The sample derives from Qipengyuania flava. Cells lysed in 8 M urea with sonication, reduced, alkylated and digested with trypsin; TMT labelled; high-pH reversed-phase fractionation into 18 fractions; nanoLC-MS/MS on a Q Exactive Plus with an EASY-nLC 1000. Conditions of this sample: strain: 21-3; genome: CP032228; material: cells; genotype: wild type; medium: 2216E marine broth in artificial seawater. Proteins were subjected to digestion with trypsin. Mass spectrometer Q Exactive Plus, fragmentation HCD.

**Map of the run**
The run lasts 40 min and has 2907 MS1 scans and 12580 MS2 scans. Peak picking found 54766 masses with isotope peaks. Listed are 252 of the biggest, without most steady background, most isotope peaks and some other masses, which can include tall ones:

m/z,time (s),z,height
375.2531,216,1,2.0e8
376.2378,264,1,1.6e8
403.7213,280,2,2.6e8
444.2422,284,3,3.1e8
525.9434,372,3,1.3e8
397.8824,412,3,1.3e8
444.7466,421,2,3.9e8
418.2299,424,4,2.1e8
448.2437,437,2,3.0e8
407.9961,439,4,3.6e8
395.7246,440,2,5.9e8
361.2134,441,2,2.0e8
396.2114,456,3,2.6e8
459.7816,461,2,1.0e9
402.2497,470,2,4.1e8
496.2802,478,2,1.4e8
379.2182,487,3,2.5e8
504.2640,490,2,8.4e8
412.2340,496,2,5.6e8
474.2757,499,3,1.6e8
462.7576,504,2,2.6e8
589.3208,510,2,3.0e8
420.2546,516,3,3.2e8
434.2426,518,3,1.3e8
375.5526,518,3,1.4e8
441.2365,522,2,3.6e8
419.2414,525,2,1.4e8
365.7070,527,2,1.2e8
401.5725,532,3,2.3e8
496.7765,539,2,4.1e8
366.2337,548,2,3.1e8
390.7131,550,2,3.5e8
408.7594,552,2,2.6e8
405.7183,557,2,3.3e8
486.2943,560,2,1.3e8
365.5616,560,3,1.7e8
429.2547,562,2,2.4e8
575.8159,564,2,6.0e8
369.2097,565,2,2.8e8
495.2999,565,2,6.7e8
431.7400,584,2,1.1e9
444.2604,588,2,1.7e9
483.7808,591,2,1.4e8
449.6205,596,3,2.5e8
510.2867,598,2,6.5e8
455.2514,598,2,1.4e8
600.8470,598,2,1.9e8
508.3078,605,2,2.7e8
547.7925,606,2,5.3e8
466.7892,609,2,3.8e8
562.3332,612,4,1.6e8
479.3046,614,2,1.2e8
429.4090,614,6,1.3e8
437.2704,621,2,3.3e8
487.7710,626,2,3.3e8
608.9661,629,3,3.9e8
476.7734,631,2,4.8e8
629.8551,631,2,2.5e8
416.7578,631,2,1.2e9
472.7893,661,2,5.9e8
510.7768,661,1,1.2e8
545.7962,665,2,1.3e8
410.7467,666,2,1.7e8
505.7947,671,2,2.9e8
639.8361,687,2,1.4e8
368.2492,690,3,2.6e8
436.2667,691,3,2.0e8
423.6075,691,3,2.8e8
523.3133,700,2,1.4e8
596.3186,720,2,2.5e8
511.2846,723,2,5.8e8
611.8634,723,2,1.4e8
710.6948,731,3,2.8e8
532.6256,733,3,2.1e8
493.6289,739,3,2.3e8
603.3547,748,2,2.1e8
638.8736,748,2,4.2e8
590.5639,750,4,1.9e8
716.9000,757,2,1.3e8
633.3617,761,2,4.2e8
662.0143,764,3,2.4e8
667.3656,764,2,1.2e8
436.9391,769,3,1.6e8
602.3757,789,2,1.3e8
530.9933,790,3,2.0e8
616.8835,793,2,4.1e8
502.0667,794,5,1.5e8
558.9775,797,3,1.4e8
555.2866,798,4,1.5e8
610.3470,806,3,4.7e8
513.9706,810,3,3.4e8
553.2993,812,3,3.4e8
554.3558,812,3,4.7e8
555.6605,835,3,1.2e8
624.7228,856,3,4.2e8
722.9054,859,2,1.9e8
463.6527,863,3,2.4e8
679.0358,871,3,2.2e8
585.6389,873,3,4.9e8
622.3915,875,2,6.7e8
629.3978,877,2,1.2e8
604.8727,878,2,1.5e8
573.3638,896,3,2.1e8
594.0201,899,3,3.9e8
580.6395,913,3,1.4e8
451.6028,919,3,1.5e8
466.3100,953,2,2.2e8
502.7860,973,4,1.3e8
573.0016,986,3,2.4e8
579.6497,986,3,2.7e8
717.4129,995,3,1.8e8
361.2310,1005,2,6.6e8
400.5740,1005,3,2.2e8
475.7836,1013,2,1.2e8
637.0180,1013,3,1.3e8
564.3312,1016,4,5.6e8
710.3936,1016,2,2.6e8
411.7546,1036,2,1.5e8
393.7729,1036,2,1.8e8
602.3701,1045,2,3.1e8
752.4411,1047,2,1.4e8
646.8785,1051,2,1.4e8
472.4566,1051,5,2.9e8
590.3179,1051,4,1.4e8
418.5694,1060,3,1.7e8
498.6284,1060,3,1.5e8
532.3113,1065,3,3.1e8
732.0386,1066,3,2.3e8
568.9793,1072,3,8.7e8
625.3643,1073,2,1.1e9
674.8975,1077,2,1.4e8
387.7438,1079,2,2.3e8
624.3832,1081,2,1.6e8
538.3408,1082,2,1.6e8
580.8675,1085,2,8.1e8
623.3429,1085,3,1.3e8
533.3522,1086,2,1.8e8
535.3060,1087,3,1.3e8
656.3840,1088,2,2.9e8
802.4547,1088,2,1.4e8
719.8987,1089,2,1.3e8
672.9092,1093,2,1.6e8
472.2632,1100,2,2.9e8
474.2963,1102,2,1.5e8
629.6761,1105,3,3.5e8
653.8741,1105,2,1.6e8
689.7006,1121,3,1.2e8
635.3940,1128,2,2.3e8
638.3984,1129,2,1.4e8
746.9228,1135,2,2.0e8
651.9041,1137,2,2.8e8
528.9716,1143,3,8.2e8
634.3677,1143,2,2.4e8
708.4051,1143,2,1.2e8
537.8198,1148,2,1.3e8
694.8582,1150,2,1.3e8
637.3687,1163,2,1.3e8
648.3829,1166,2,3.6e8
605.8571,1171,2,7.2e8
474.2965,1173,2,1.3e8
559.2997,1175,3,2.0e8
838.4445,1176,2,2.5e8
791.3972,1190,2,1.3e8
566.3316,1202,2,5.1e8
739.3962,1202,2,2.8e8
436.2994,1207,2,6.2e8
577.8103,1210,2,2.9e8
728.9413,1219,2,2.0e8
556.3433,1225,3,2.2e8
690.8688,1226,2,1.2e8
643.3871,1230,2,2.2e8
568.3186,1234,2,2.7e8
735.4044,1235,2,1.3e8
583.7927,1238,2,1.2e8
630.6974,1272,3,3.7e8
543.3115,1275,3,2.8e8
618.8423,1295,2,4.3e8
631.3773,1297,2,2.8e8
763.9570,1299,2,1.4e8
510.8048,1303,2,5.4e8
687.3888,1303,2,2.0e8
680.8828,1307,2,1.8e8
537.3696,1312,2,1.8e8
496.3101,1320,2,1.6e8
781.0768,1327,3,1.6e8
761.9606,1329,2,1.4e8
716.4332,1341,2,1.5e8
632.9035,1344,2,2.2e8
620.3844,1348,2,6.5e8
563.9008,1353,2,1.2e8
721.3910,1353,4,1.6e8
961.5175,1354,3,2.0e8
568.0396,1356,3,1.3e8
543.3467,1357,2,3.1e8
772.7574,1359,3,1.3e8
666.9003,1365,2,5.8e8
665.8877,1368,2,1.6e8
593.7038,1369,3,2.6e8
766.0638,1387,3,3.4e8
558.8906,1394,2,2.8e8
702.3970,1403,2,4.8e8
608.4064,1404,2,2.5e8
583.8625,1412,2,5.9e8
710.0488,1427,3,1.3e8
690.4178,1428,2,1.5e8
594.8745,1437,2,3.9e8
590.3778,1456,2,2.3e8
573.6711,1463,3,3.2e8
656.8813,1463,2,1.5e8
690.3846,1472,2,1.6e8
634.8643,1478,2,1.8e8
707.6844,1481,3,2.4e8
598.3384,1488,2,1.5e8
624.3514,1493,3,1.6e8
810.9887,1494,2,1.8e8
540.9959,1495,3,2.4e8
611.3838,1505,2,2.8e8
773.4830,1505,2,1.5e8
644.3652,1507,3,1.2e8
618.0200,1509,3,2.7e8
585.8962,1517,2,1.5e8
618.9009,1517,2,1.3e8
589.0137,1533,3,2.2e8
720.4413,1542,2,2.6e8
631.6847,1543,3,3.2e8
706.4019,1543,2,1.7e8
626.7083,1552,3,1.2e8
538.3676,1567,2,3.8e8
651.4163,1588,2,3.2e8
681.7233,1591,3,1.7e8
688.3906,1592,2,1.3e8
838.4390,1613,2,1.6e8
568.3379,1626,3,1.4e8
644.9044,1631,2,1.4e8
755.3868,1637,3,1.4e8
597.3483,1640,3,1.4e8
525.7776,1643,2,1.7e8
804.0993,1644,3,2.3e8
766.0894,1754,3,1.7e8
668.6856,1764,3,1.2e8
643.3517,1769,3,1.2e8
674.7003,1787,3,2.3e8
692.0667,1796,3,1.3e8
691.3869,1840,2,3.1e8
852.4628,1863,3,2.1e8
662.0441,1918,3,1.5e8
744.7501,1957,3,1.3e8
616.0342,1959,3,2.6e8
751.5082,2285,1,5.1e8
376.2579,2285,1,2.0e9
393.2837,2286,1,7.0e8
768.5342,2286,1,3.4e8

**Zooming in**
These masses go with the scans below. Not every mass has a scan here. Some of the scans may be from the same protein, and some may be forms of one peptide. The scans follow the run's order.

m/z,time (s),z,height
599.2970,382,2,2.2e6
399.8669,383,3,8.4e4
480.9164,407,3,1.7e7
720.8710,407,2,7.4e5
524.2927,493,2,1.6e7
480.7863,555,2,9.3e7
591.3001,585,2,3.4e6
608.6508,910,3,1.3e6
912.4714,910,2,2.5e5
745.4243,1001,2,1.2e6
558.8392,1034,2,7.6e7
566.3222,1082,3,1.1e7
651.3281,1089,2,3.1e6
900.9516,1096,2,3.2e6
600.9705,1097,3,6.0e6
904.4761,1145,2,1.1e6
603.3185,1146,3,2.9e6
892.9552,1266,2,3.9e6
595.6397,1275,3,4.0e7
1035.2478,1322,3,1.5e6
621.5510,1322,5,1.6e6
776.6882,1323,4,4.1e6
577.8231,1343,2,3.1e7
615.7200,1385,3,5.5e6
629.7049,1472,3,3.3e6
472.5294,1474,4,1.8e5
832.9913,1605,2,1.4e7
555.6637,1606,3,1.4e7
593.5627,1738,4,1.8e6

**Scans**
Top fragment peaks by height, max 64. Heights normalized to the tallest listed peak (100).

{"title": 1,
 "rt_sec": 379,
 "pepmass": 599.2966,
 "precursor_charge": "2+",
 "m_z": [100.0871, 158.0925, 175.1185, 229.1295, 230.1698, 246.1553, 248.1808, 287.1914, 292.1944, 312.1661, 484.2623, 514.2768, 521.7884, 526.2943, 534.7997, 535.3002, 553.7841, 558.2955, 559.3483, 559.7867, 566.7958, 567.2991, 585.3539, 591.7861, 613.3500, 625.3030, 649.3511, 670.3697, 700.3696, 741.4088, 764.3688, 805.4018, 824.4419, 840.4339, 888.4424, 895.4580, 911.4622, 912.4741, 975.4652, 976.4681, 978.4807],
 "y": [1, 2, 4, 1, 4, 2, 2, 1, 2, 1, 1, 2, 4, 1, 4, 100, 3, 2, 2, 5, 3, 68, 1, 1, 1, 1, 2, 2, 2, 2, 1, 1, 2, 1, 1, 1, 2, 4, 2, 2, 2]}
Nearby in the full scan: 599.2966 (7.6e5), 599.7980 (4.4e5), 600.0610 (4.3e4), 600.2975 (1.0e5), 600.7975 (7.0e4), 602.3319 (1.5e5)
Sequence: [TMT6plex]-GM[Oxidation]GSVGAM[Oxidation]AR (90%)
From: Inosine-5'-monophosphate dehydrogenase (guaB, A0A222EUA6, Qipengyuania flava)
Marked peaks:
158.0925: y1-NH3
175.1185: y1
229.1295: y2-NH3
230.1698: tag ion
246.1553: y2
287.1914: b1
514.2768: b4-CH4SO
567.2991: precursor-CH4SO^2
613.3500: b5-CH4SO
670.3697: b6-CH4SO
700.3696: y8-CH4SO
741.4088: b7-CH4SO
764.3688: y8
805.4018: b7
888.4424: b8-CH4SO

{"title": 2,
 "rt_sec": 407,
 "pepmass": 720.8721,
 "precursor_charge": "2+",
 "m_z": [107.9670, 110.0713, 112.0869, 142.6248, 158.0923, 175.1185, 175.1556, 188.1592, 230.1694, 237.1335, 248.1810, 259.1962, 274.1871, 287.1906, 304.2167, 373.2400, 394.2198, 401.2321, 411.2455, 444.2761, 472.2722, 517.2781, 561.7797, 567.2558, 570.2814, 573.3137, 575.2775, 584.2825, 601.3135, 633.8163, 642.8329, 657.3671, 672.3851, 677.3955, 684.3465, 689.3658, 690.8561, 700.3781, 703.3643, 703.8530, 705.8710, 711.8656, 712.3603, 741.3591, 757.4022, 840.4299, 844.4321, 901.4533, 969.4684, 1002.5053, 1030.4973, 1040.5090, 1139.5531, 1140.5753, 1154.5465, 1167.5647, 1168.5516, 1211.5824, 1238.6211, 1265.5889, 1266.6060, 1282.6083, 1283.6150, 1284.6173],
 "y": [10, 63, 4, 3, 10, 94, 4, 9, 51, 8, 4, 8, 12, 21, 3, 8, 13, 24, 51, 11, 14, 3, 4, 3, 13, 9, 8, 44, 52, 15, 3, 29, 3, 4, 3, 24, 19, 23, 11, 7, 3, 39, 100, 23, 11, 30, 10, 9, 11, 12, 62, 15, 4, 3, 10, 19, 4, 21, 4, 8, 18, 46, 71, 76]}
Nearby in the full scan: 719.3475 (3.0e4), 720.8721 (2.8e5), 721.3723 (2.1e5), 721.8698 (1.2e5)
Sequence: [TMT6plex]-GNAEVGSGEHVR (99%)
From: ATPase AAA (EKJ_01400, A0A3T1CEC7, Qipengyuania flava)
Marked peaks:
110.0713: H immonium
112.0869: R-NH3 immonium
158.0923: y1-NH3
175.1185: y1
230.1694: tag ion
237.1335: int. HV
259.1962: a1
274.1871: y2
287.1906: b1
373.2400: a2
394.2198: y3-NH3
401.2321: b2
411.2455: y3
444.2761: a3
472.2722: b3
573.3137: a4
575.2775: b10-H2O^2
584.2825: b10^2
601.3135: b4
633.8163: b11^2
672.3851: a5
684.3465: y6
700.3781: b5
711.8656: precursor-H2O^2
712.3603: precursor-NH3^2
741.3591: y7
757.4022: b6
840.4299: y8
844.4321: b7
901.4533: b8
969.4684: y9
1002.5053: a9
1030.4973: b9
1040.5090: y10
1154.5465: y11
1167.5647: b10

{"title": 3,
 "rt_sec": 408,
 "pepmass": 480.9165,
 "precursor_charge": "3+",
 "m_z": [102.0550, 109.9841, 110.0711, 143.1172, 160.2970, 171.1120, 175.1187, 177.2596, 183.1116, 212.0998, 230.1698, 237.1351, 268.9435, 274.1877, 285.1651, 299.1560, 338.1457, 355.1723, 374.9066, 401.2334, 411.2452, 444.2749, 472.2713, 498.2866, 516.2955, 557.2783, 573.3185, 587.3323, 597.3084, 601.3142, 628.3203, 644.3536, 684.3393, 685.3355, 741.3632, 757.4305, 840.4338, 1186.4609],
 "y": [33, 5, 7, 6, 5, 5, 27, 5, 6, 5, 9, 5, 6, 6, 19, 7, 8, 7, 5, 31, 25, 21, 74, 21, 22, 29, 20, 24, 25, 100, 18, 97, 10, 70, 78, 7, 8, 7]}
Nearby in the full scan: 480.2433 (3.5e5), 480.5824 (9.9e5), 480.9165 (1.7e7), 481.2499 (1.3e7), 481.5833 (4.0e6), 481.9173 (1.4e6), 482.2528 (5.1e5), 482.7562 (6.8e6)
The same neutral mass as scan 2, at another charge and at about the same time. Shared peaks include scan 2's b3, b4, y1, y2, y3, y6, y7 and y8.
Sequence: [TMT6plex]-GNAEVGSGEHVR (99%)
From: ATPase AAA (EKJ_01400, A0A3T1CEC7, Qipengyuania flava)
Marked peaks:
102.0550: E immonium
110.0711: H immonium
175.1187: y1
230.1698: tag ion
237.1351: int. HV
274.1877: y2
299.1560: y5^2
401.2334: b2
411.2452: y3
444.2749: a3
472.2713: b3
573.3185: a4
597.3084: y5
601.3142: b4
684.3393: y6
741.3632: y7
840.4338: y8

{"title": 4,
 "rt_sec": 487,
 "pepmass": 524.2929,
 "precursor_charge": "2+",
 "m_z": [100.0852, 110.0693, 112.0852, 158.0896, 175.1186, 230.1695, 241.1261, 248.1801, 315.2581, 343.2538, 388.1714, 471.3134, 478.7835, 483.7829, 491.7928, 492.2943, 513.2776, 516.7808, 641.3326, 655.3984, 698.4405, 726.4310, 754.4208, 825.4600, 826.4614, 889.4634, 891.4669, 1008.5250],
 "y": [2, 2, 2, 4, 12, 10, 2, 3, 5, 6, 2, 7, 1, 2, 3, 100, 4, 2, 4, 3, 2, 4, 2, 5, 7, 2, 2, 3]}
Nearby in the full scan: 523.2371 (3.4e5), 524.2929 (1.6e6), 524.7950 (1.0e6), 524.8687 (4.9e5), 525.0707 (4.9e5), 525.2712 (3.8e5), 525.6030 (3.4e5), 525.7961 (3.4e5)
Sequence: [TMT6plex]-IQPSAM[Oxidation]R (90%)
From: ATPase AAA (EKJ_01400, A0A3T1CEC7, Qipengyuania flava)
Marked peaks:
112.0852: R-NH3 immonium
158.0896: y1-NH3
175.1186: y1
230.1695: tag ion
315.2581: a1
343.2538: b1
471.3134: b2
492.2943: precursor-CH4SO^2
513.2776: y5-CH4SO
641.3326: y6-CH4SO
655.3984: b4
698.4405: a5
726.4310: b5

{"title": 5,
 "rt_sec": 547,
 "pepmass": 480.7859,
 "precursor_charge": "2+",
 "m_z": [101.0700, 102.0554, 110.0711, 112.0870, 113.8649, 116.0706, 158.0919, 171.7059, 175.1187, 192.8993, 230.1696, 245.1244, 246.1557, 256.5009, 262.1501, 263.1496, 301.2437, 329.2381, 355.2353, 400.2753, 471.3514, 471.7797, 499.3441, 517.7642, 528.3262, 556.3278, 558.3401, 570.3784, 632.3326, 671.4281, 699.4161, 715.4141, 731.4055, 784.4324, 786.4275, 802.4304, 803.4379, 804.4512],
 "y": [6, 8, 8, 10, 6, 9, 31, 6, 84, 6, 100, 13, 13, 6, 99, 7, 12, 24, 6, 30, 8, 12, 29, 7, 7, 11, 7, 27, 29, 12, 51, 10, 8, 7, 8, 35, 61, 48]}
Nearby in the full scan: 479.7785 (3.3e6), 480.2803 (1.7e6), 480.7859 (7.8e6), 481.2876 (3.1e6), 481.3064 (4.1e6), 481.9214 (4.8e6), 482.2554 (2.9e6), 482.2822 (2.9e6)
Sequence: [TMT6plex]-VAVAESR (99%)
From: ATPase AAA (EKJ_01400, A0A3T1CEC7, Qipengyuania flava)
Marked peaks:
102.0554: E immonium
112.0870: R-NH3 immonium
158.0919: y1-NH3
175.1187: y1
230.1696: tag ion
245.1244: y2-NH3
262.1501: y2
301.2437: a1
329.2381: b1
400.2753: b2
471.3514: a3
471.7797: precursor-H2O^2
499.3441: b3
570.3784: b4
632.3326: y6
671.4281: a5
699.4161: b5

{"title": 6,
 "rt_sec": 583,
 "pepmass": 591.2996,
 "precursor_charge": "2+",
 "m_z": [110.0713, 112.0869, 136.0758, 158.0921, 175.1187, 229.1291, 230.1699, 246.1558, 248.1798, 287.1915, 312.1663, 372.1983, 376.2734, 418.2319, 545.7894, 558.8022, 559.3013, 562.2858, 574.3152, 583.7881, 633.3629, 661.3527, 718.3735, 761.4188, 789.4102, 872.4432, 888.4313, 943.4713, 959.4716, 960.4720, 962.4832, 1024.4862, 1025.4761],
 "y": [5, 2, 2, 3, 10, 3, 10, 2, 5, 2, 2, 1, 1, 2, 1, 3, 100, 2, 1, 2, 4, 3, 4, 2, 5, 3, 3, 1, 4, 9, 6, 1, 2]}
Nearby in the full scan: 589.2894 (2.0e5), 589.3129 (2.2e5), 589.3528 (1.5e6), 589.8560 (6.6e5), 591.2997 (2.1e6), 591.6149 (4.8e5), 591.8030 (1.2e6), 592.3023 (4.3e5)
Compared with scan 1, the neutral mass is about 15.99 Da lighter. Recurring here: that scan's b1, y1 and y2. Moved by the same mass: scan 1's b7 to 789.4102.
Sequence: [TMT6plex]-GMGSVGAM[Oxidation]AR (99%)
From: Inosine-5'-monophosphate dehydrogenase (guaB, A0A222EUA6, Qipengyuania flava)
Marked peaks:
112.0869: R-NH3 immonium
158.0921: y1-NH3
175.1187: y1
229.1291: y2-NH3
230.1699: tag ion
246.1558: y2
287.1915: b1
418.2319: b2
559.3013: precursor-CH4SO^2
562.2858: b4
633.3629: a5
661.3527: b5
718.3735: b6
761.4188: a7
789.4102: b7
872.4432: b8-CH4SO

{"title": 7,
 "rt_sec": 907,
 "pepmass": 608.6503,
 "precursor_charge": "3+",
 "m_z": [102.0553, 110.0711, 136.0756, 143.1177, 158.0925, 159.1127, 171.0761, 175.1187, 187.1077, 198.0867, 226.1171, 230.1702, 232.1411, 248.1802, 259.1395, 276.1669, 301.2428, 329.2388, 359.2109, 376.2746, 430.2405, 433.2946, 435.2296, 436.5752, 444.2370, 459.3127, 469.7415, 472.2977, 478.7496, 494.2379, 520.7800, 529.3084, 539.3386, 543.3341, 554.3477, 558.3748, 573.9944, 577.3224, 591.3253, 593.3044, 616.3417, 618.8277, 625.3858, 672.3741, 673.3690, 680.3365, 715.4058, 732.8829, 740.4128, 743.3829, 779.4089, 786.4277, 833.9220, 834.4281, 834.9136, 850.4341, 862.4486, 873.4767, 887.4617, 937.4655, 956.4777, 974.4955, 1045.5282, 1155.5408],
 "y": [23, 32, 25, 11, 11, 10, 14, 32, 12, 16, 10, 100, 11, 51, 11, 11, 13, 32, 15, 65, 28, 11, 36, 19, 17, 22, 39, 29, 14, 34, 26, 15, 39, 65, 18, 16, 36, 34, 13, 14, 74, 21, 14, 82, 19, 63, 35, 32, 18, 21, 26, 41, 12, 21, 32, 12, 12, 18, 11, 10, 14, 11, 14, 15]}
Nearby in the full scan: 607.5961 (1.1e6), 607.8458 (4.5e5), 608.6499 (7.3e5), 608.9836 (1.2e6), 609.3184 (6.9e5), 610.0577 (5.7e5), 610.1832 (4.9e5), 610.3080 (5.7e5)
Sequence: [TMT6plex]-EIAENTSAVSVAM[Oxidation]TR (99%)
From: Enoyl-CoA hydratase (EKJ_10410, A0A3T1CGV0, Qipengyuania flava)
Marked peaks:
102.0553: E immonium
158.0925: y1-NH3
175.1187: y1
230.1702: tag ion
259.1395: y2-NH3
276.1669: y2
359.2109: b1
430.2405: y4-CH4SO
472.2977: b2
494.2379: y4
529.3084: y5-CH4SO
543.3341: b3
593.3044: y5
616.3417: y6-CH4SO
672.3741: b4
680.3365: y6
715.4058: y7-CH4SO
779.4089: y7
786.4277: b5
850.4341: y8
873.4767: y9-CH4SO
887.4617: b6
937.4655: y9
956.4777: b7-H2O
974.4955: b7
1045.5282: b8

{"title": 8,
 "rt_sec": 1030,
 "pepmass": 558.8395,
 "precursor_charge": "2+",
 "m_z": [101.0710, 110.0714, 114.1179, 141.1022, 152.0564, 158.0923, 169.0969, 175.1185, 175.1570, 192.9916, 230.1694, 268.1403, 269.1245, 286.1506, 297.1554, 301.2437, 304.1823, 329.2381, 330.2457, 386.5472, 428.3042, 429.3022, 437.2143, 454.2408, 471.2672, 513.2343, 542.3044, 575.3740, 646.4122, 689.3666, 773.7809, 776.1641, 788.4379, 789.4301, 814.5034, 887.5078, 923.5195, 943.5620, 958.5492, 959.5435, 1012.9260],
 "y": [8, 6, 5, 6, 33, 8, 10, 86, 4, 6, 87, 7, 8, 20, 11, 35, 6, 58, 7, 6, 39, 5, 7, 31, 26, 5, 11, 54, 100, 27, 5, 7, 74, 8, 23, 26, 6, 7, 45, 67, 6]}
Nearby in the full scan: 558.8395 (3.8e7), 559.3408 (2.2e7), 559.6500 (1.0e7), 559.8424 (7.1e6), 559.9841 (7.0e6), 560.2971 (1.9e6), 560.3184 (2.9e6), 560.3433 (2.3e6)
Sequence: [TMT6plex]-VVFAPAQR (99%)
From: ATPase AAA (EKJ_01400, A0A3T1CEC7, Qipengyuania flava)
Marked peaks:
101.0710: Q immonium
141.1022: int. AP-CO
158.0923: y1-NH3
169.0969: int. AP
175.1185: y1
230.1694: tag ion
286.1506: y2-NH3
297.1554: int. PAQ
301.2437: a1
329.2381: b1
428.3042: b2
454.2408: y4-NH3
471.2672: y4
542.3044: y5
575.3740: b3
646.4122: b4
689.3666: y6
788.4379: y7
814.5034: b6

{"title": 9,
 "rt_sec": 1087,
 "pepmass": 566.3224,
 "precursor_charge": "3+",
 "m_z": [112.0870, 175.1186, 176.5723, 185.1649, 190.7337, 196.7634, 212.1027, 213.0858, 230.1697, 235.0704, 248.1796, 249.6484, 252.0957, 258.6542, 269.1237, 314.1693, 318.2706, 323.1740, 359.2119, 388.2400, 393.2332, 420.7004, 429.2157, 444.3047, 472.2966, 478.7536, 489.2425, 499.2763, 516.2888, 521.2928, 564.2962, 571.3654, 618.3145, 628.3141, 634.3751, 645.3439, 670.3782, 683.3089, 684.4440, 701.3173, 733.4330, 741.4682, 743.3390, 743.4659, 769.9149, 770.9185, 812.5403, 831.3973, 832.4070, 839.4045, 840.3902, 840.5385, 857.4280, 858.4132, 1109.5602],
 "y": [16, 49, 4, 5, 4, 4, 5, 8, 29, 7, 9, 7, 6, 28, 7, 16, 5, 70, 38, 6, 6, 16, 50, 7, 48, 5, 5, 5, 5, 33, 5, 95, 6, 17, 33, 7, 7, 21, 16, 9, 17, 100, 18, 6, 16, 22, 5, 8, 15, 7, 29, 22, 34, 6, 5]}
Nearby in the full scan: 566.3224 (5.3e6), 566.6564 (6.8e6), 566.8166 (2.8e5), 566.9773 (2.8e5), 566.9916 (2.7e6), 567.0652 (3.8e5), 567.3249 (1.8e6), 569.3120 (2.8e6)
Sequence: [TMT6plex]-EIVIGVPDEQGRR (99%)
From: ATPase AAA (EKJ_01400, A0A3T1CEC7, Qipengyuania flava)
Marked peaks:
112.0870: R-NH3 immonium
175.1186: y1
213.0858: int. PD
230.1697: tag ion
258.6542: y4^2
314.1693: y5-H2O^2
323.1740: y5^2
359.2119: b1
388.2400: y3
420.7004: y7-NH3^2
429.2157: y7^2
444.3047: a2
472.2966: b2
478.7536: y8^2
499.2763: y4-NH3
571.3654: b3
628.3141: y5-NH3
645.3439: y5
683.3089: int. PDEQGR
684.4440: b4
741.4682: b5
743.3390: y6-NH3
812.5403: a6
839.4045: y7-H2O
840.3902: y7-NH3
840.5385: b6
857.4280: y7
1109.5602: y10-NH3

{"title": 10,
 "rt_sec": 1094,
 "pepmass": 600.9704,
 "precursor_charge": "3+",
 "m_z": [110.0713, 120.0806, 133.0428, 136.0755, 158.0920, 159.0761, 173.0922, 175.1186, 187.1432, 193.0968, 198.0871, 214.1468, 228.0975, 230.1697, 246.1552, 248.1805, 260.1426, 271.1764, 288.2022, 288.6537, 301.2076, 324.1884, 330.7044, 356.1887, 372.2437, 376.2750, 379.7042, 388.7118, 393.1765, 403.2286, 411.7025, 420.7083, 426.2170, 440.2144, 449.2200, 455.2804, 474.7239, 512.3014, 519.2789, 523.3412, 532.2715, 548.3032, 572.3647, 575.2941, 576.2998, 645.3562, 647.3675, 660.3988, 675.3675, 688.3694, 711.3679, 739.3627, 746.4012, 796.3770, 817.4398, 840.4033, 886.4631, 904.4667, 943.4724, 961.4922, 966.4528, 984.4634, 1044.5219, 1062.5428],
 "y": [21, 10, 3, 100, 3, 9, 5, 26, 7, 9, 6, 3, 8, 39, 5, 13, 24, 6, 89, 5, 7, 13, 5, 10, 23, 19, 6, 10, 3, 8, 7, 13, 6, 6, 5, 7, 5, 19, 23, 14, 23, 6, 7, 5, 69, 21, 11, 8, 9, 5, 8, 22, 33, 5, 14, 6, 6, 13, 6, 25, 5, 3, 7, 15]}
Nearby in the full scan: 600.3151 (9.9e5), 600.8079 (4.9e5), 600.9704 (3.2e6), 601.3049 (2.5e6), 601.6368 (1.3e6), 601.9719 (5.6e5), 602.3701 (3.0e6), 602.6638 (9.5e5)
Sequence: [TMT6plex]-AAM[Oxidation]GYTGSATIEDLR (99%)
From: Inosine-5'-monophosphate dehydrogenase (guaB, A0A222EUA6, Qipengyuania flava)
Marked peaks:
136.0755: Y immonium
158.0920: y1-NH3
159.0761: int. TG
173.0922: int. AT
175.1186: y1
230.1697: tag ion
271.1764: y2-NH3
288.2022: y2
301.2076: b1
372.2437: b2
403.2286: y3
455.2804: b3-CH4SO
512.3014: b4-CH4SO
519.2789: b3
532.2715: y4
548.3032: a4
576.2998: b4
645.3562: y5
675.3675: b5-CH4SO
711.3679: a5
739.3627: b5
746.4012: y6
817.4398: y7
840.4033: b6
886.4631: y8-H2O
904.4667: y8
961.4922: y9
966.4528: b8-H2O
984.4634: b8
1044.5219: y10-H2O
1062.5428: y10

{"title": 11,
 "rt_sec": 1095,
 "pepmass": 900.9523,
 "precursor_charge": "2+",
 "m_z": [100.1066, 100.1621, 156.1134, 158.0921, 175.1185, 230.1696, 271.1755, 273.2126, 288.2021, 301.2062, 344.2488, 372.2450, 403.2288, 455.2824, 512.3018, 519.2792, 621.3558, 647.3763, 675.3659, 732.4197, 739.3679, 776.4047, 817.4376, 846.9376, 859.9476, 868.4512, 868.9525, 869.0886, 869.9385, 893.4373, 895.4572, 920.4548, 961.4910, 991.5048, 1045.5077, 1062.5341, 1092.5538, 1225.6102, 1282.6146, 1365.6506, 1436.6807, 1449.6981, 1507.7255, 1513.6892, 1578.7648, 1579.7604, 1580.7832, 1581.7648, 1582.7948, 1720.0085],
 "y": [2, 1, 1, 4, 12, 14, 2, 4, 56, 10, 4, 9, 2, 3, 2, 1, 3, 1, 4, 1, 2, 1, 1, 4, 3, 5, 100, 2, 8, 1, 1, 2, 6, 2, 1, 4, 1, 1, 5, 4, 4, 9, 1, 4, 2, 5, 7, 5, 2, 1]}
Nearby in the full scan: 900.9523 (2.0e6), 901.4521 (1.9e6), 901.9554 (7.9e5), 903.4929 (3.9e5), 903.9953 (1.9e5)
The same neutral mass as scan 10, in a different charge state and at about the same time. Shared peaks include that scan's b3, b5, y1, y2, y3, y7, y9 and y10.
Sequence: [TMT6plex]-AAM[Oxidation]GYTGSATIEDLR (99%)
From: Inosine-5'-monophosphate dehydrogenase (guaB, A0A222EUA6, Qipengyuania flava)
Marked peaks:
158.0921: y1-NH3
175.1185: y1
230.1696: tag ion
271.1755: y2-NH3
273.2126: a1
288.2021: y2
301.2062: b1
344.2488: a2
372.2450: b2
403.2288: y3
455.2824: b3-CH4SO
512.3018: b4-CH4SO
519.2792: b3
675.3659: b5-CH4SO
739.3679: b5
817.4376: y7
868.9525: precursor-CH4SO^2
961.4910: y9
991.5048: b9-CH4SO
1045.5077: y10-NH3
1062.5341: y10
1092.5538: b10-CH4SO
1225.6102: y11
1282.6146: y12
1449.6981: b13-CH4SO
1513.6892: b13

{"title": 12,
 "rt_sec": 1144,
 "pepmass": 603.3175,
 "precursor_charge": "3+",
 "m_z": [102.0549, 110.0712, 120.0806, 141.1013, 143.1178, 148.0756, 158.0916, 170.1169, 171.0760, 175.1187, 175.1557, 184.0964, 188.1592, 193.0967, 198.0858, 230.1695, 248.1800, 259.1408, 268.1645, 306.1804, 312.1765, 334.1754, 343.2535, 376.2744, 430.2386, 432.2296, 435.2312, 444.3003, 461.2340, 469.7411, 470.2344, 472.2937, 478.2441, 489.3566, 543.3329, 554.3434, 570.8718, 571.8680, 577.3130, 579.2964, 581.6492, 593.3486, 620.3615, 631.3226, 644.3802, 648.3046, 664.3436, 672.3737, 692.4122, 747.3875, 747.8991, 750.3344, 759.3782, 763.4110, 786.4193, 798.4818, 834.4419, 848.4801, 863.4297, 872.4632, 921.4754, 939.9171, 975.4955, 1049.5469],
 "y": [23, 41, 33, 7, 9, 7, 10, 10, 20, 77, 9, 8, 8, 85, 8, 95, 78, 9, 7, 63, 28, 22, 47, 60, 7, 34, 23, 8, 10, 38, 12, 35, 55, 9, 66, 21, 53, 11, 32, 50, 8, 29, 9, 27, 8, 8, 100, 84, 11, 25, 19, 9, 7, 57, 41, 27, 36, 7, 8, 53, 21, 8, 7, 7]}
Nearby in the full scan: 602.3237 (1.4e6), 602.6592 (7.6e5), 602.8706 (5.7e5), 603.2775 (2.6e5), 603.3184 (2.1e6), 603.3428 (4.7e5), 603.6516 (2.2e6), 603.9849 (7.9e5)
Relative to scan 7, this peptide measures about 16.00 Da lighter. The peaks in common include that scan's b2, b3, b4, b5 and y1. Shifted by that mass: scan 7's y4 to 478.2441, y5 to 577.3130, y6 to 664.3436, y7 to 763.4110, y8 to 834.4419.
Sequence: [TMT6plex]-EIAENTSAVSVAMTR (98%)
From: Enoyl-CoA hydratase (EKJ_10410, A0A3T1CGV0, Qipengyuania flava)
Marked peaks:
102.0549: E immonium
158.0916: y1-NH3
175.1187: y1
230.1695: tag ion
259.1408: y2-NH3
444.3003: a2
472.2937: b2
478.2441: y4
543.3329: b3
577.3130: y5
644.3802: a4
664.3436: y6
672.3737: b4
763.4110: y7
786.4193: b5
834.4419: y8
921.4754: y9

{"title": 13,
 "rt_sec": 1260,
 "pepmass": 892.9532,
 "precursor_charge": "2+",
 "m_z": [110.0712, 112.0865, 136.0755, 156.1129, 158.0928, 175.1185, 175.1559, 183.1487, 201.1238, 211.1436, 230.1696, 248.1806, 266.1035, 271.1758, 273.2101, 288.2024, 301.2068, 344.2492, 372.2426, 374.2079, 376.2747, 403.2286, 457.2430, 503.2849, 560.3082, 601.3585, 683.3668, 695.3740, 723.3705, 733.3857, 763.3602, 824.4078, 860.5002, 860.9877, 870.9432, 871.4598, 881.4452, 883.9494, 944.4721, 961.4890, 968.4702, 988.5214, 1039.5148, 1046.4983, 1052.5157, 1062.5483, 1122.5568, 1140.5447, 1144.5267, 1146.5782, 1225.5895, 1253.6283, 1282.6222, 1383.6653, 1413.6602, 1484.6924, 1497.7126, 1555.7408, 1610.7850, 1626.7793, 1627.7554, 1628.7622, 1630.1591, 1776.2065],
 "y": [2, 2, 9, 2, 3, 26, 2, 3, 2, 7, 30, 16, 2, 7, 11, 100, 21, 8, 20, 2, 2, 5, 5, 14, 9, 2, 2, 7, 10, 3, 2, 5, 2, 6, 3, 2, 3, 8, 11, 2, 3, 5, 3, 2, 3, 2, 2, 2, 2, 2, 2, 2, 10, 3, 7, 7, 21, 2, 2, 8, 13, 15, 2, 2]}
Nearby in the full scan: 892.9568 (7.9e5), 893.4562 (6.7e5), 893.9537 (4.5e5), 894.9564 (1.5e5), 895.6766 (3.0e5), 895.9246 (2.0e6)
Against scan 10, the neutral mass is about 16.00 Da lighter. Recurring here: that scan's b1, b2, y1, y2, y3, y9 and y10. Moved by the same mass: that scan's b3 to 503.2849, b4 to 560.3082, b5 to 723.3705, b6 to 824.4078, b8 to 968.4702.
Sequence: [TMT6plex]-AAMGYTGSATIEDLR (99%)
From: Inosine-5'-monophosphate dehydrogenase (guaB, A0A222EUA6, Qipengyuania flava)
Marked peaks:
112.0865: R-NH3 immonium
136.0755: Y immonium
158.0928: y1-NH3
175.1185: y1
230.1696: tag ion
271.1758: y2-NH3
273.2101: a1
288.2024: y2
301.2068: b1
344.2492: a2
372.2426: b2
403.2286: y3
503.2849: b3
560.3082: b4
695.3740: a5
723.3705: b5
824.4078: b6
881.4452: b7
883.9494: precursor-H2O^2
944.4721: y9-NH3
961.4890: y9
968.4702: b8
1039.5148: b9
1062.5483: y10
1122.5568: b10-H2O
1140.5447: b10
1225.5895: y11
1253.6283: b11
1282.6222: y12
1413.6602: y13
1484.6924: y14
1497.7126: b13
1610.7850: b14

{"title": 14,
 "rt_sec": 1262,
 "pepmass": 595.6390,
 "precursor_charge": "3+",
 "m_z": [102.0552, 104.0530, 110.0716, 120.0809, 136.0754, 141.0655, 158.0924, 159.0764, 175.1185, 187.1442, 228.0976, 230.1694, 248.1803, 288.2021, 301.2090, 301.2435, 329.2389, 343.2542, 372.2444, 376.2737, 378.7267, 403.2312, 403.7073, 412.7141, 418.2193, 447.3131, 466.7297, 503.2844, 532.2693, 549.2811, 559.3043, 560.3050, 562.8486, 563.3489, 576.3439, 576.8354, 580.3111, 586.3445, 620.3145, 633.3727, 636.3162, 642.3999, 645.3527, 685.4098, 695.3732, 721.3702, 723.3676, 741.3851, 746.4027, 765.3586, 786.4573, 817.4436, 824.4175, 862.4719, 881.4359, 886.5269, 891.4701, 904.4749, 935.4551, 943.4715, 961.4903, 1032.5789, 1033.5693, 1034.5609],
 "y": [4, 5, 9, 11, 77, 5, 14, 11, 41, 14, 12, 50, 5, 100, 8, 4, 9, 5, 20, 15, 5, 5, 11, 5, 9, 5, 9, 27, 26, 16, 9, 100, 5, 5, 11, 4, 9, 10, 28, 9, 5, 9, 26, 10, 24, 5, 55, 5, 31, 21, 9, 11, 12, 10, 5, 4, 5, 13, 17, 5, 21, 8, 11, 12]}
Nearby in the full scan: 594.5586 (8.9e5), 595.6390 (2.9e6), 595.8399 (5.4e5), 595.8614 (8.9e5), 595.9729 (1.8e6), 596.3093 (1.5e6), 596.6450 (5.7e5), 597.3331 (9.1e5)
Same neutral mass as scan 13, in a different charge state and at about the same time. The peaks in common include scan 13's b4, b5, b6, b7, y1, y2, y3 and y9.
Sequence: [TMT6plex]-AAMGYTGSATIEDLR (99%)
From: Inosine-5'-monophosphate dehydrogenase (guaB, A0A222EUA6, Qipengyuania flava)
Marked peaks:
102.0552: E immonium
104.0530: M immonium
136.0754: Y immonium
141.0655: int. TG-H2O
158.0924: y1-NH3
159.0764: int. TG
175.1185: y1
230.1694: tag ion
288.2021: y2
301.2090: b1
372.2444: b2
403.2312: y3
503.2844: b3
532.2693: y4
560.3050: b4
645.3527: y5
695.3732: a5
723.3676: b5
746.4027: y6
817.4436: y7
824.4175: b6
881.4359: b7
904.4749: y8
943.4715: y9-H2O
961.4903: y9

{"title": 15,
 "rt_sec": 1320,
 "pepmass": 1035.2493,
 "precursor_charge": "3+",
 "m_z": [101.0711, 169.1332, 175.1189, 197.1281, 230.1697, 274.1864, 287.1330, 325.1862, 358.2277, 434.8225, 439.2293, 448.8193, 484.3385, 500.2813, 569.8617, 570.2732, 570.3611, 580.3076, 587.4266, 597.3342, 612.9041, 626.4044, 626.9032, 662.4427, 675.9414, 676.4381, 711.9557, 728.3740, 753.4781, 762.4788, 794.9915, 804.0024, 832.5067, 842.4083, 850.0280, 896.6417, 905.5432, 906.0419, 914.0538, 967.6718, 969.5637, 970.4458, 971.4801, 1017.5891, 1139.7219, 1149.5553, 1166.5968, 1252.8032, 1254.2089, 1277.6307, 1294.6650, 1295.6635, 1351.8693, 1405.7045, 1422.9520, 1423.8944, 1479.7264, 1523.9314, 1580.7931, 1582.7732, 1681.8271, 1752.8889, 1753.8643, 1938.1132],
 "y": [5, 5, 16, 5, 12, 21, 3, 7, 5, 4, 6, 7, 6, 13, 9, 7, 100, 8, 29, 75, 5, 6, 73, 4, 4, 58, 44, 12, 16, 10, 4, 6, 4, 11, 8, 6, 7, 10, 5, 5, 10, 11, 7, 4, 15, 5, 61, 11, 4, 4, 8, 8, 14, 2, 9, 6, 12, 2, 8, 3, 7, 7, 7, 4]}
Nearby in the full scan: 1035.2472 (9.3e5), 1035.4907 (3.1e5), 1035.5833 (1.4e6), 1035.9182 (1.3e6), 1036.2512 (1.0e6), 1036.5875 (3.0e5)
Sequence: [TMT6plex]-K[TMT6plex]PLVAGDLVATTGQQPVQNMPPEVR (99%)
From: ATPase AAA (EKJ_01400, A0A3T1CEC7, Qipengyuania flava)
Marked peaks:
101.0711: Q immonium
169.1332: int. PV-CO
175.1189: y1
197.1281: int. PV
230.1697: tag ion
274.1864: y2
287.1330: int. TGQ
325.1862: int. QPV
439.2293: int. PVQN
448.8193: b4^2
484.3385: b5^2
500.2813: y4
570.2732: int. PVQNM
570.3611: b7^2
580.3076: y5-NH3
587.4266: b1
597.3342: y5
626.9032: b8^2
676.4381: b9^2
711.9557: b10^2
728.3740: y6
753.4781: b11-H2O^2
762.4788: b11^2
804.0024: b12-H2O^2
832.5067: b13-H2O^2
842.4083: y7
905.5432: b14^2
906.0419: b14^2 isotope
967.6718: b5
969.5637: b15^2
1139.7219: b7
1166.5968: y10
1252.8032: b8
1254.2089: b20^2
1277.6307: y11-NH3
1294.6650: y11
1295.6635: y11 isotope
1351.8693: b9
1479.7264: y13
1580.7931: y14
1681.8271: y15

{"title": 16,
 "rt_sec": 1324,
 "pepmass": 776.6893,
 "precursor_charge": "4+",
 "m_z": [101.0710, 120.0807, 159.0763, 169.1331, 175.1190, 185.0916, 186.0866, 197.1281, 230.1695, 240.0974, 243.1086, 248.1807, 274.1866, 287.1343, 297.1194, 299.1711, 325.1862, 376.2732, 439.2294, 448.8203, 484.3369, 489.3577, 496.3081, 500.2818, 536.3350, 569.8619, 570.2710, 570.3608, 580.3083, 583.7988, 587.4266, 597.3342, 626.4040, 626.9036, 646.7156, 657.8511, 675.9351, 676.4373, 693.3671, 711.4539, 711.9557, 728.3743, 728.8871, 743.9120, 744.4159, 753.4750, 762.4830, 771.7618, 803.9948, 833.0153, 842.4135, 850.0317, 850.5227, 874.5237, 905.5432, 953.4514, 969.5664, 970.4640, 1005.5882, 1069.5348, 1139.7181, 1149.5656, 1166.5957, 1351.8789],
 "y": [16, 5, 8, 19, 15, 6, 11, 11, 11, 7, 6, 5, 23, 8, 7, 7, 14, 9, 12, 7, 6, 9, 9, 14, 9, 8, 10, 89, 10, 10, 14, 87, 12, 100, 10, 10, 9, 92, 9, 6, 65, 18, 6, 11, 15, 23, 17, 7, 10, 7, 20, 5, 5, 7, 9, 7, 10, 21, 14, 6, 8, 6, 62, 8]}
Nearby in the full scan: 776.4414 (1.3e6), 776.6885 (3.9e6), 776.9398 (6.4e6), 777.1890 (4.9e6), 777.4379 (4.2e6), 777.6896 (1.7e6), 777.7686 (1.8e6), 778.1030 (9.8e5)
The same neutral mass as scan 15, at another charge and at about the same time. Recurring here: that scan's b15^2, y1, y2, y4, y5, y6, y7 and y10.
Sequence: [TMT6plex]-K[TMT6plex]PLVAGDLVATTGQQPVQNMPPEVR (99%)
From: ATPase AAA (EKJ_01400, A0A3T1CEC7, Qipengyuania flava)
Marked peaks:
101.0710: Q immonium
159.0763: int. TG
169.1331: int. PV-CO
175.1190: y1
186.0866: int. GQ
197.1281: int. PV
230.1695: tag ion
243.1086: int. QN
274.1866: y2
287.1343: int. TGQ
299.1711: y5^2
325.1862: int. QPV
439.2294: int. PVQN
448.8203: b4^2
484.3369: b5^2
500.2818: y4
570.2710: int. PVQNM
570.3608: b7^2
580.3083: y5-NH3
583.7988: y10^2
587.4266: b1
597.3342: y5
626.9036: b8^2
676.4373: b9^2
711.9557: b10^2
728.3743: y6
753.4750: b11-H2O^2
762.4830: b11^2
803.9948: b12-H2O^2
842.4135: y7
905.5432: b14^2
953.4514: y8-NH3
969.5664: b15^2
1069.5348: y9
1139.7181: b7
1149.5656: y10-NH3
1166.5957: y10
1351.8789: b9

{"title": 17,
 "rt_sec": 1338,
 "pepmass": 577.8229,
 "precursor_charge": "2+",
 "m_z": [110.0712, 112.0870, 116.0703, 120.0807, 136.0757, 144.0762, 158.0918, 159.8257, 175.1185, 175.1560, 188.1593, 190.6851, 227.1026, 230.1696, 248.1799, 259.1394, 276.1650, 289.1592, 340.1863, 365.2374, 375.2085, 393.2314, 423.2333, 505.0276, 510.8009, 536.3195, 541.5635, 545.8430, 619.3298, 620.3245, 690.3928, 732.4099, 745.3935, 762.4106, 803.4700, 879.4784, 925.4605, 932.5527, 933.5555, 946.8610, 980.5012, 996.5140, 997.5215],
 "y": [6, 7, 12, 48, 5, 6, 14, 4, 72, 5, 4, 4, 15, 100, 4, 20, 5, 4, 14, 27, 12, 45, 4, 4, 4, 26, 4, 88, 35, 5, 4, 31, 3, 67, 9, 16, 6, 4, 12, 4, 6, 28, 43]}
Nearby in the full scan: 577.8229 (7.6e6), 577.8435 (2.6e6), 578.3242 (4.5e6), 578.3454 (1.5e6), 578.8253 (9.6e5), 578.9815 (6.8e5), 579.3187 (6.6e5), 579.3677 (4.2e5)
Sequence: [TMT6plex]-YPELFTR (99%)
From: ATPase AAA (EKJ_01400, A0A3T1CEC7, Qipengyuania flava)
Marked peaks:
112.0870: R-NH3 immonium
120.0807: F immonium
136.0757: Y immonium
158.0918: y1-NH3
175.1185: y1
227.1026: int. PE
230.1696: tag ion
259.1394: y2-NH3
276.1650: y2
340.1863: int. PEL
365.2374: a1
393.2314: b1
423.2333: y3
536.3195: y4
619.3298: b3
732.4099: b4
762.4106: y6
879.4784: b5

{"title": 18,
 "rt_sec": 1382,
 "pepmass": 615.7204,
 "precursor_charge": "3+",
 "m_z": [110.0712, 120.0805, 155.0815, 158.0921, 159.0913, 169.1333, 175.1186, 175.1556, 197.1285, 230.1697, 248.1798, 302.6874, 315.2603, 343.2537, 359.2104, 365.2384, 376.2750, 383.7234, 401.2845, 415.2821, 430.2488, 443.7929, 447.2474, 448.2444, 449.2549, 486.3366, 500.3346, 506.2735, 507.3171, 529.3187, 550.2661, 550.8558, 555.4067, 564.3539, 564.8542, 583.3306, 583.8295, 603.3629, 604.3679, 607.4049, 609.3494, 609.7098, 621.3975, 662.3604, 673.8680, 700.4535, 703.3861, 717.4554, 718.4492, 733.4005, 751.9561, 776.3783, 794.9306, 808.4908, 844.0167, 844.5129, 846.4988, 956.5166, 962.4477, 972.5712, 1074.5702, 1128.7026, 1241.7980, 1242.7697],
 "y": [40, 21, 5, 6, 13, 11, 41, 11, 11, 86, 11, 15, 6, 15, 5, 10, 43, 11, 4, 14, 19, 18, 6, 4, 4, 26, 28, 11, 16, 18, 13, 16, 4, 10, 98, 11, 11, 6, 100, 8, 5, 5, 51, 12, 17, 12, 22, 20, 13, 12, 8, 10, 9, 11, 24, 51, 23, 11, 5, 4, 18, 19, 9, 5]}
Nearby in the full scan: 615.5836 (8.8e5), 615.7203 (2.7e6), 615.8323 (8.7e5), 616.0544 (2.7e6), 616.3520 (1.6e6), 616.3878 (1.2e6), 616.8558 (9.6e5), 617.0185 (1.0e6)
Sequence: [TMT6plex]-LK[TMT6plex]EGIELPMK[TMT6plex] (99%)
From: ATPase AAA (EKJ_01400, A0A3T1CEC7, Qipengyuania flava)
Marked peaks:
230.1697: tag ion
302.6874: y3^2
315.2603: a1
343.2537: b1
376.2750: y1
415.2821: b3^2
443.7929: b4^2
500.3346: b5^2
507.3171: y2
564.8542: b6^2
604.3679: y3
621.3975: b7^2
717.4554: y4
751.9561: y9^2
846.4988: y5
1128.7026: b6
1241.7980: b7

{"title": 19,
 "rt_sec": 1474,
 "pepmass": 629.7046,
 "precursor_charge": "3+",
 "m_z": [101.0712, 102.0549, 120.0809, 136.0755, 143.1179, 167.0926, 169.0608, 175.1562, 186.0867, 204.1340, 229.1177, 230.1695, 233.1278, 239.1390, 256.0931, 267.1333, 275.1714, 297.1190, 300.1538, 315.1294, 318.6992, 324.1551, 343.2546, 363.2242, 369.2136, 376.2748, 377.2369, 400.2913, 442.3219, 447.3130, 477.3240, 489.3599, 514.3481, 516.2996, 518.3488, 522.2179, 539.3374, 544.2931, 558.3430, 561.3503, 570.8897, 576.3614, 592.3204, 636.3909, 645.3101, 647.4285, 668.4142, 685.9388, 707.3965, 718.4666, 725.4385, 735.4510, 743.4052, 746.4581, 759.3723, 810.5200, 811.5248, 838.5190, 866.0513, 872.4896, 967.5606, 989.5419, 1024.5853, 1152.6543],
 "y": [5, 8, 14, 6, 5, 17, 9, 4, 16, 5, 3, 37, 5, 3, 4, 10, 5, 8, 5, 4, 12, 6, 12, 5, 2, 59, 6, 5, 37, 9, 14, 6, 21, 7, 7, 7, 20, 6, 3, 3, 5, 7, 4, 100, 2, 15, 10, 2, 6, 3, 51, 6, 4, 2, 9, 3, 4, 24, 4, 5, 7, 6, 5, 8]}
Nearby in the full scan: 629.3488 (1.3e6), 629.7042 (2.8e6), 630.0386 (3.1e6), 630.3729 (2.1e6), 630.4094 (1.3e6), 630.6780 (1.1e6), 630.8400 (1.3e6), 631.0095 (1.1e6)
Sequence: [TMT6plex]-LVPEGIEGQVPYK[TMT6plex] (99%)
From: Inosine-5'-monophosphate dehydrogenase (guaB, A0A222EUA6, Qipengyuania flava)
Marked peaks:
101.0712: Q immonium
102.0549: E immonium
136.0755: Y immonium
186.0867: int. GQ
230.1695: tag ion
297.1190: int. EGQ-H2O
300.1538: int. EGI
315.1294: int. EGQ
318.6992: y3^2
343.2546: b1
376.2748: y1
442.3219: b2
539.3374: y2
636.3909: y3
668.4142: b4
725.4385: b5
838.5190: b6
967.5606: b7
1024.5853: b8
1152.6543: b9

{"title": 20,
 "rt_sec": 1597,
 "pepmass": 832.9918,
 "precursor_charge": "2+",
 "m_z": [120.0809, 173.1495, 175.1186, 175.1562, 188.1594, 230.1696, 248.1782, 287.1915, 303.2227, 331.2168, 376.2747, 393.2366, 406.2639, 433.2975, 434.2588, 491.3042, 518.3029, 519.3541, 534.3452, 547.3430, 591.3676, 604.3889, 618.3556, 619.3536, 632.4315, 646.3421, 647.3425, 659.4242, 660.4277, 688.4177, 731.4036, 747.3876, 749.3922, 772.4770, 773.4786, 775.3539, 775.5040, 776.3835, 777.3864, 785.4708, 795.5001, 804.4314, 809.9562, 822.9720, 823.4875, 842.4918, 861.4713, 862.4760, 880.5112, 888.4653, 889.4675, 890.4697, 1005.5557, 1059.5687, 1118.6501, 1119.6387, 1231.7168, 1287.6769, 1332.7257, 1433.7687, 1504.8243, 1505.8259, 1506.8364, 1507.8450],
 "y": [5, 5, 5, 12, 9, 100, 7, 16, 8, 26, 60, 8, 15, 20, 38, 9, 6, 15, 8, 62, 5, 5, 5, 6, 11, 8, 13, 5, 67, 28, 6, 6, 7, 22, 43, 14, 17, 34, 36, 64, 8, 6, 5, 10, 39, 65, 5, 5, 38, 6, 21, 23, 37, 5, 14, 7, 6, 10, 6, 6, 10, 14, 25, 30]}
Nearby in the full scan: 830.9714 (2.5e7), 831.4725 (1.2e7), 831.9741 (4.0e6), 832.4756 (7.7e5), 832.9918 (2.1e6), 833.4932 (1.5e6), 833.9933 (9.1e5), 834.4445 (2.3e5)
Sequence: [TMT6plex]-GFLLYGPPGTGK[TMT6plex] (99%)
From: ATPase AAA (EKJ_01400, A0A3T1CEC7, Qipengyuania flava)
Marked peaks:
120.0809: F immonium
230.1696: tag ion
287.1915: b1
376.2747: y1
393.2366: y6^2
406.2639: a2
433.2975: y2
434.2588: b2
534.3452: y3
547.3430: b3
591.3676: y4
632.4315: a4
660.4277: b4
688.4177: y5
785.4708: y6
795.5001: a5
823.4875: b5
842.4918: y7
880.5112: b6
1005.5557: y8
1231.7168: y10

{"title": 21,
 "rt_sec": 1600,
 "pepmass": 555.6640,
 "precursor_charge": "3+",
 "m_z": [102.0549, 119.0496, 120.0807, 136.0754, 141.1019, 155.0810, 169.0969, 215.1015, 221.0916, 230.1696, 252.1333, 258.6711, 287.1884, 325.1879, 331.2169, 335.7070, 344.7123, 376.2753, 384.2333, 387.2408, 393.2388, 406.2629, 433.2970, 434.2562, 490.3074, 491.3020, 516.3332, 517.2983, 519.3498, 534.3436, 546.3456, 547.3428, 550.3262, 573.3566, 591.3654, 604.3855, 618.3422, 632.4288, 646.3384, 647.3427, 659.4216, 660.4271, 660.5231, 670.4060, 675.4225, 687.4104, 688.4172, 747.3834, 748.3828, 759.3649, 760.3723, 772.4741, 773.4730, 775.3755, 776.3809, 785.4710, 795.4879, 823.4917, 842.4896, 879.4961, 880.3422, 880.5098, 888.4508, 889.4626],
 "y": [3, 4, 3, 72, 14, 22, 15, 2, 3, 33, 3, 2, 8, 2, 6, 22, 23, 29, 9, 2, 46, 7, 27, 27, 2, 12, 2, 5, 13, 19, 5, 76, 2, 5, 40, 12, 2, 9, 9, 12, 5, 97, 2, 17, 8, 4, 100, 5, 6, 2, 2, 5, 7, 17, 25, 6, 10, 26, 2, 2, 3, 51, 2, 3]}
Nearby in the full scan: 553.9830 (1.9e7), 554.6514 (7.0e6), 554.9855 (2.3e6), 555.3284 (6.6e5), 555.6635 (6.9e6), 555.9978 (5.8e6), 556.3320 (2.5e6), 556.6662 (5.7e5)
The same neutral mass as scan 20, in a different charge state and at about the same time. Recurring here: that scan's y1, y2, y3, y4, y5, y6, y6^2 and y7.
Sequence: [TMT6plex]-GFLLYGPPGTGK[TMT6plex] (99%)
From: ATPase AAA (EKJ_01400, A0A3T1CEC7, Qipengyuania flava)
Marked peaks:
120.0807: F immonium
136.0754: Y immonium
155.0810: int. GP
221.0916: int. YG
230.1696: tag ion
252.1333: int. GPP
258.6711: y3-H2O^2
287.1884: b1
335.7070: y5-H2O^2
344.7123: y5^2
376.2753: y1
384.2333: y6-H2O^2
393.2388: y6^2
406.2629: a2
433.2970: y2
434.2562: b2
516.3332: y3-H2O
519.3498: a3
534.3436: y3
547.3428: b3
573.3566: y4-H2O
591.3654: y4
632.4288: a4
660.4271: b4
670.4060: y5-H2O
688.4172: y5
785.4710: y6
823.4917: b5
842.4896: y7
880.5098: b6

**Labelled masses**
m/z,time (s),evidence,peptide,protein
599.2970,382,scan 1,[TMT6plex]-GM[Oxidation]GSVGAM[Oxidation]AR,guaB
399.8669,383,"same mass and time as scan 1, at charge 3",[TMT6plex]-GM[Oxidation]GSVGAM[Oxidation]AR,guaB
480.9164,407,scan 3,[TMT6plex]-GNAEVGSGEHVR,ATPase AAA (A0A3T1CEC7)
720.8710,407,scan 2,[TMT6plex]-GNAEVGSGEHVR,ATPase AAA (A0A3T1CEC7)
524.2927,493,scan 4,[TMT6plex]-IQPSAM[Oxidation]R,ATPase AAA (A0A3T1CEC7)
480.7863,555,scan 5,[TMT6plex]-VAVAESR,ATPase AAA (A0A3T1CEC7)
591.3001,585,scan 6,[TMT6plex]-GMGSVGAM[Oxidation]AR,guaB
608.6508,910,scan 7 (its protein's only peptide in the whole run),[TMT6plex]-EIAENTSAVSVAM[Oxidation]TR,Enoyl-CoA hydratase (A0A3T1CGV0) (rests on one peptide)
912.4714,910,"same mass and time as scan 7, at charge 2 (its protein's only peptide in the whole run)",[TMT6plex]-EIAENTSAVSVAM[Oxidation]TR,Enoyl-CoA hydratase (A0A3T1CGV0) (rests on one peptide)
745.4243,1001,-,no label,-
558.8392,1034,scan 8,[TMT6plex]-VVFAPAQR,ATPase AAA (A0A3T1CEC7)
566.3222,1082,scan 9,[TMT6plex]-EIVIGVPDEQGRR,ATPase AAA (A0A3T1CEC7)
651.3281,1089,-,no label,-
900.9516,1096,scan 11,[TMT6plex]-AAM[Oxidation]GYTGSATIEDLR,guaB
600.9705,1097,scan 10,[TMT6plex]-AAM[Oxidation]GYTGSATIEDLR,guaB
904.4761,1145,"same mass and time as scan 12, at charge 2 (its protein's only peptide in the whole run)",[TMT6plex]-EIAENTSAVSVAMTR,Enoyl-CoA hydratase (A0A3T1CGV0) (rests on one peptide)
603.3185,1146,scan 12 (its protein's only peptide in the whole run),[TMT6plex]-EIAENTSAVSVAMTR,Enoyl-CoA hydratase (A0A3T1CGV0) (rests on one peptide)
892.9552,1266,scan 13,[TMT6plex]-AAMGYTGSATIEDLR,guaB
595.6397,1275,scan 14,[TMT6plex]-AAMGYTGSATIEDLR,guaB
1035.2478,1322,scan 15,[TMT6plex]-K[TMT6plex]PLVAGDLVATTGQQPVQNMPPEVR,ATPase AAA (A0A3T1CEC7)
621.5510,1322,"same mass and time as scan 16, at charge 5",[TMT6plex]-K[TMT6plex]PLVAGDLVATTGQQPVQNMPPEVR,ATPase AAA (A0A3T1CEC7)
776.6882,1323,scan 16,[TMT6plex]-K[TMT6plex]PLVAGDLVATTGQQPVQNMPPEVR,ATPase AAA (A0A3T1CEC7)
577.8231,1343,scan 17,[TMT6plex]-YPELFTR,ATPase AAA (A0A3T1CEC7)
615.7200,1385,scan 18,[TMT6plex]-LK[TMT6plex]EGIELPMK[TMT6plex],ATPase AAA (A0A3T1CEC7)
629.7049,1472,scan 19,[TMT6plex]-LVPEGIEGQVPYK[TMT6plex],guaB
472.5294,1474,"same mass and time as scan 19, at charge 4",[TMT6plex]-LVPEGIEGQVPYK[TMT6plex],guaB
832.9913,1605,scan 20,[TMT6plex]-GFLLYGPPGTGK[TMT6plex],ATPase AAA (A0A3T1CEC7)
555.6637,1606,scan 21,[TMT6plex]-GFLLYGPPGTGK[TMT6plex],ATPase AAA (A0A3T1CEC7)
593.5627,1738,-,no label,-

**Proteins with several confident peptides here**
- Scans 1, 6, 10, 11, 13, 14 and 19: 3 peptides of Inosine-5'-monophosphate dehydrogenase (guaB, A0A222EUA6, Qipengyuania flava). These scans cover residues 387-396, 412-424 and 440-454 of its 487 residues.
- Scans 2, 3, 4, 5, 8, 9, 15, 16, 17, 18, 20 and 21: 9 peptides of ATPase AAA (EKJ_01400, A0A3T1CEC7, Qipengyuania flava). These scans cover residues 83-101, 106-113, 131-155, 230-236, 370-382, 463-469, 493-502 and 517-528 of its 775 residues.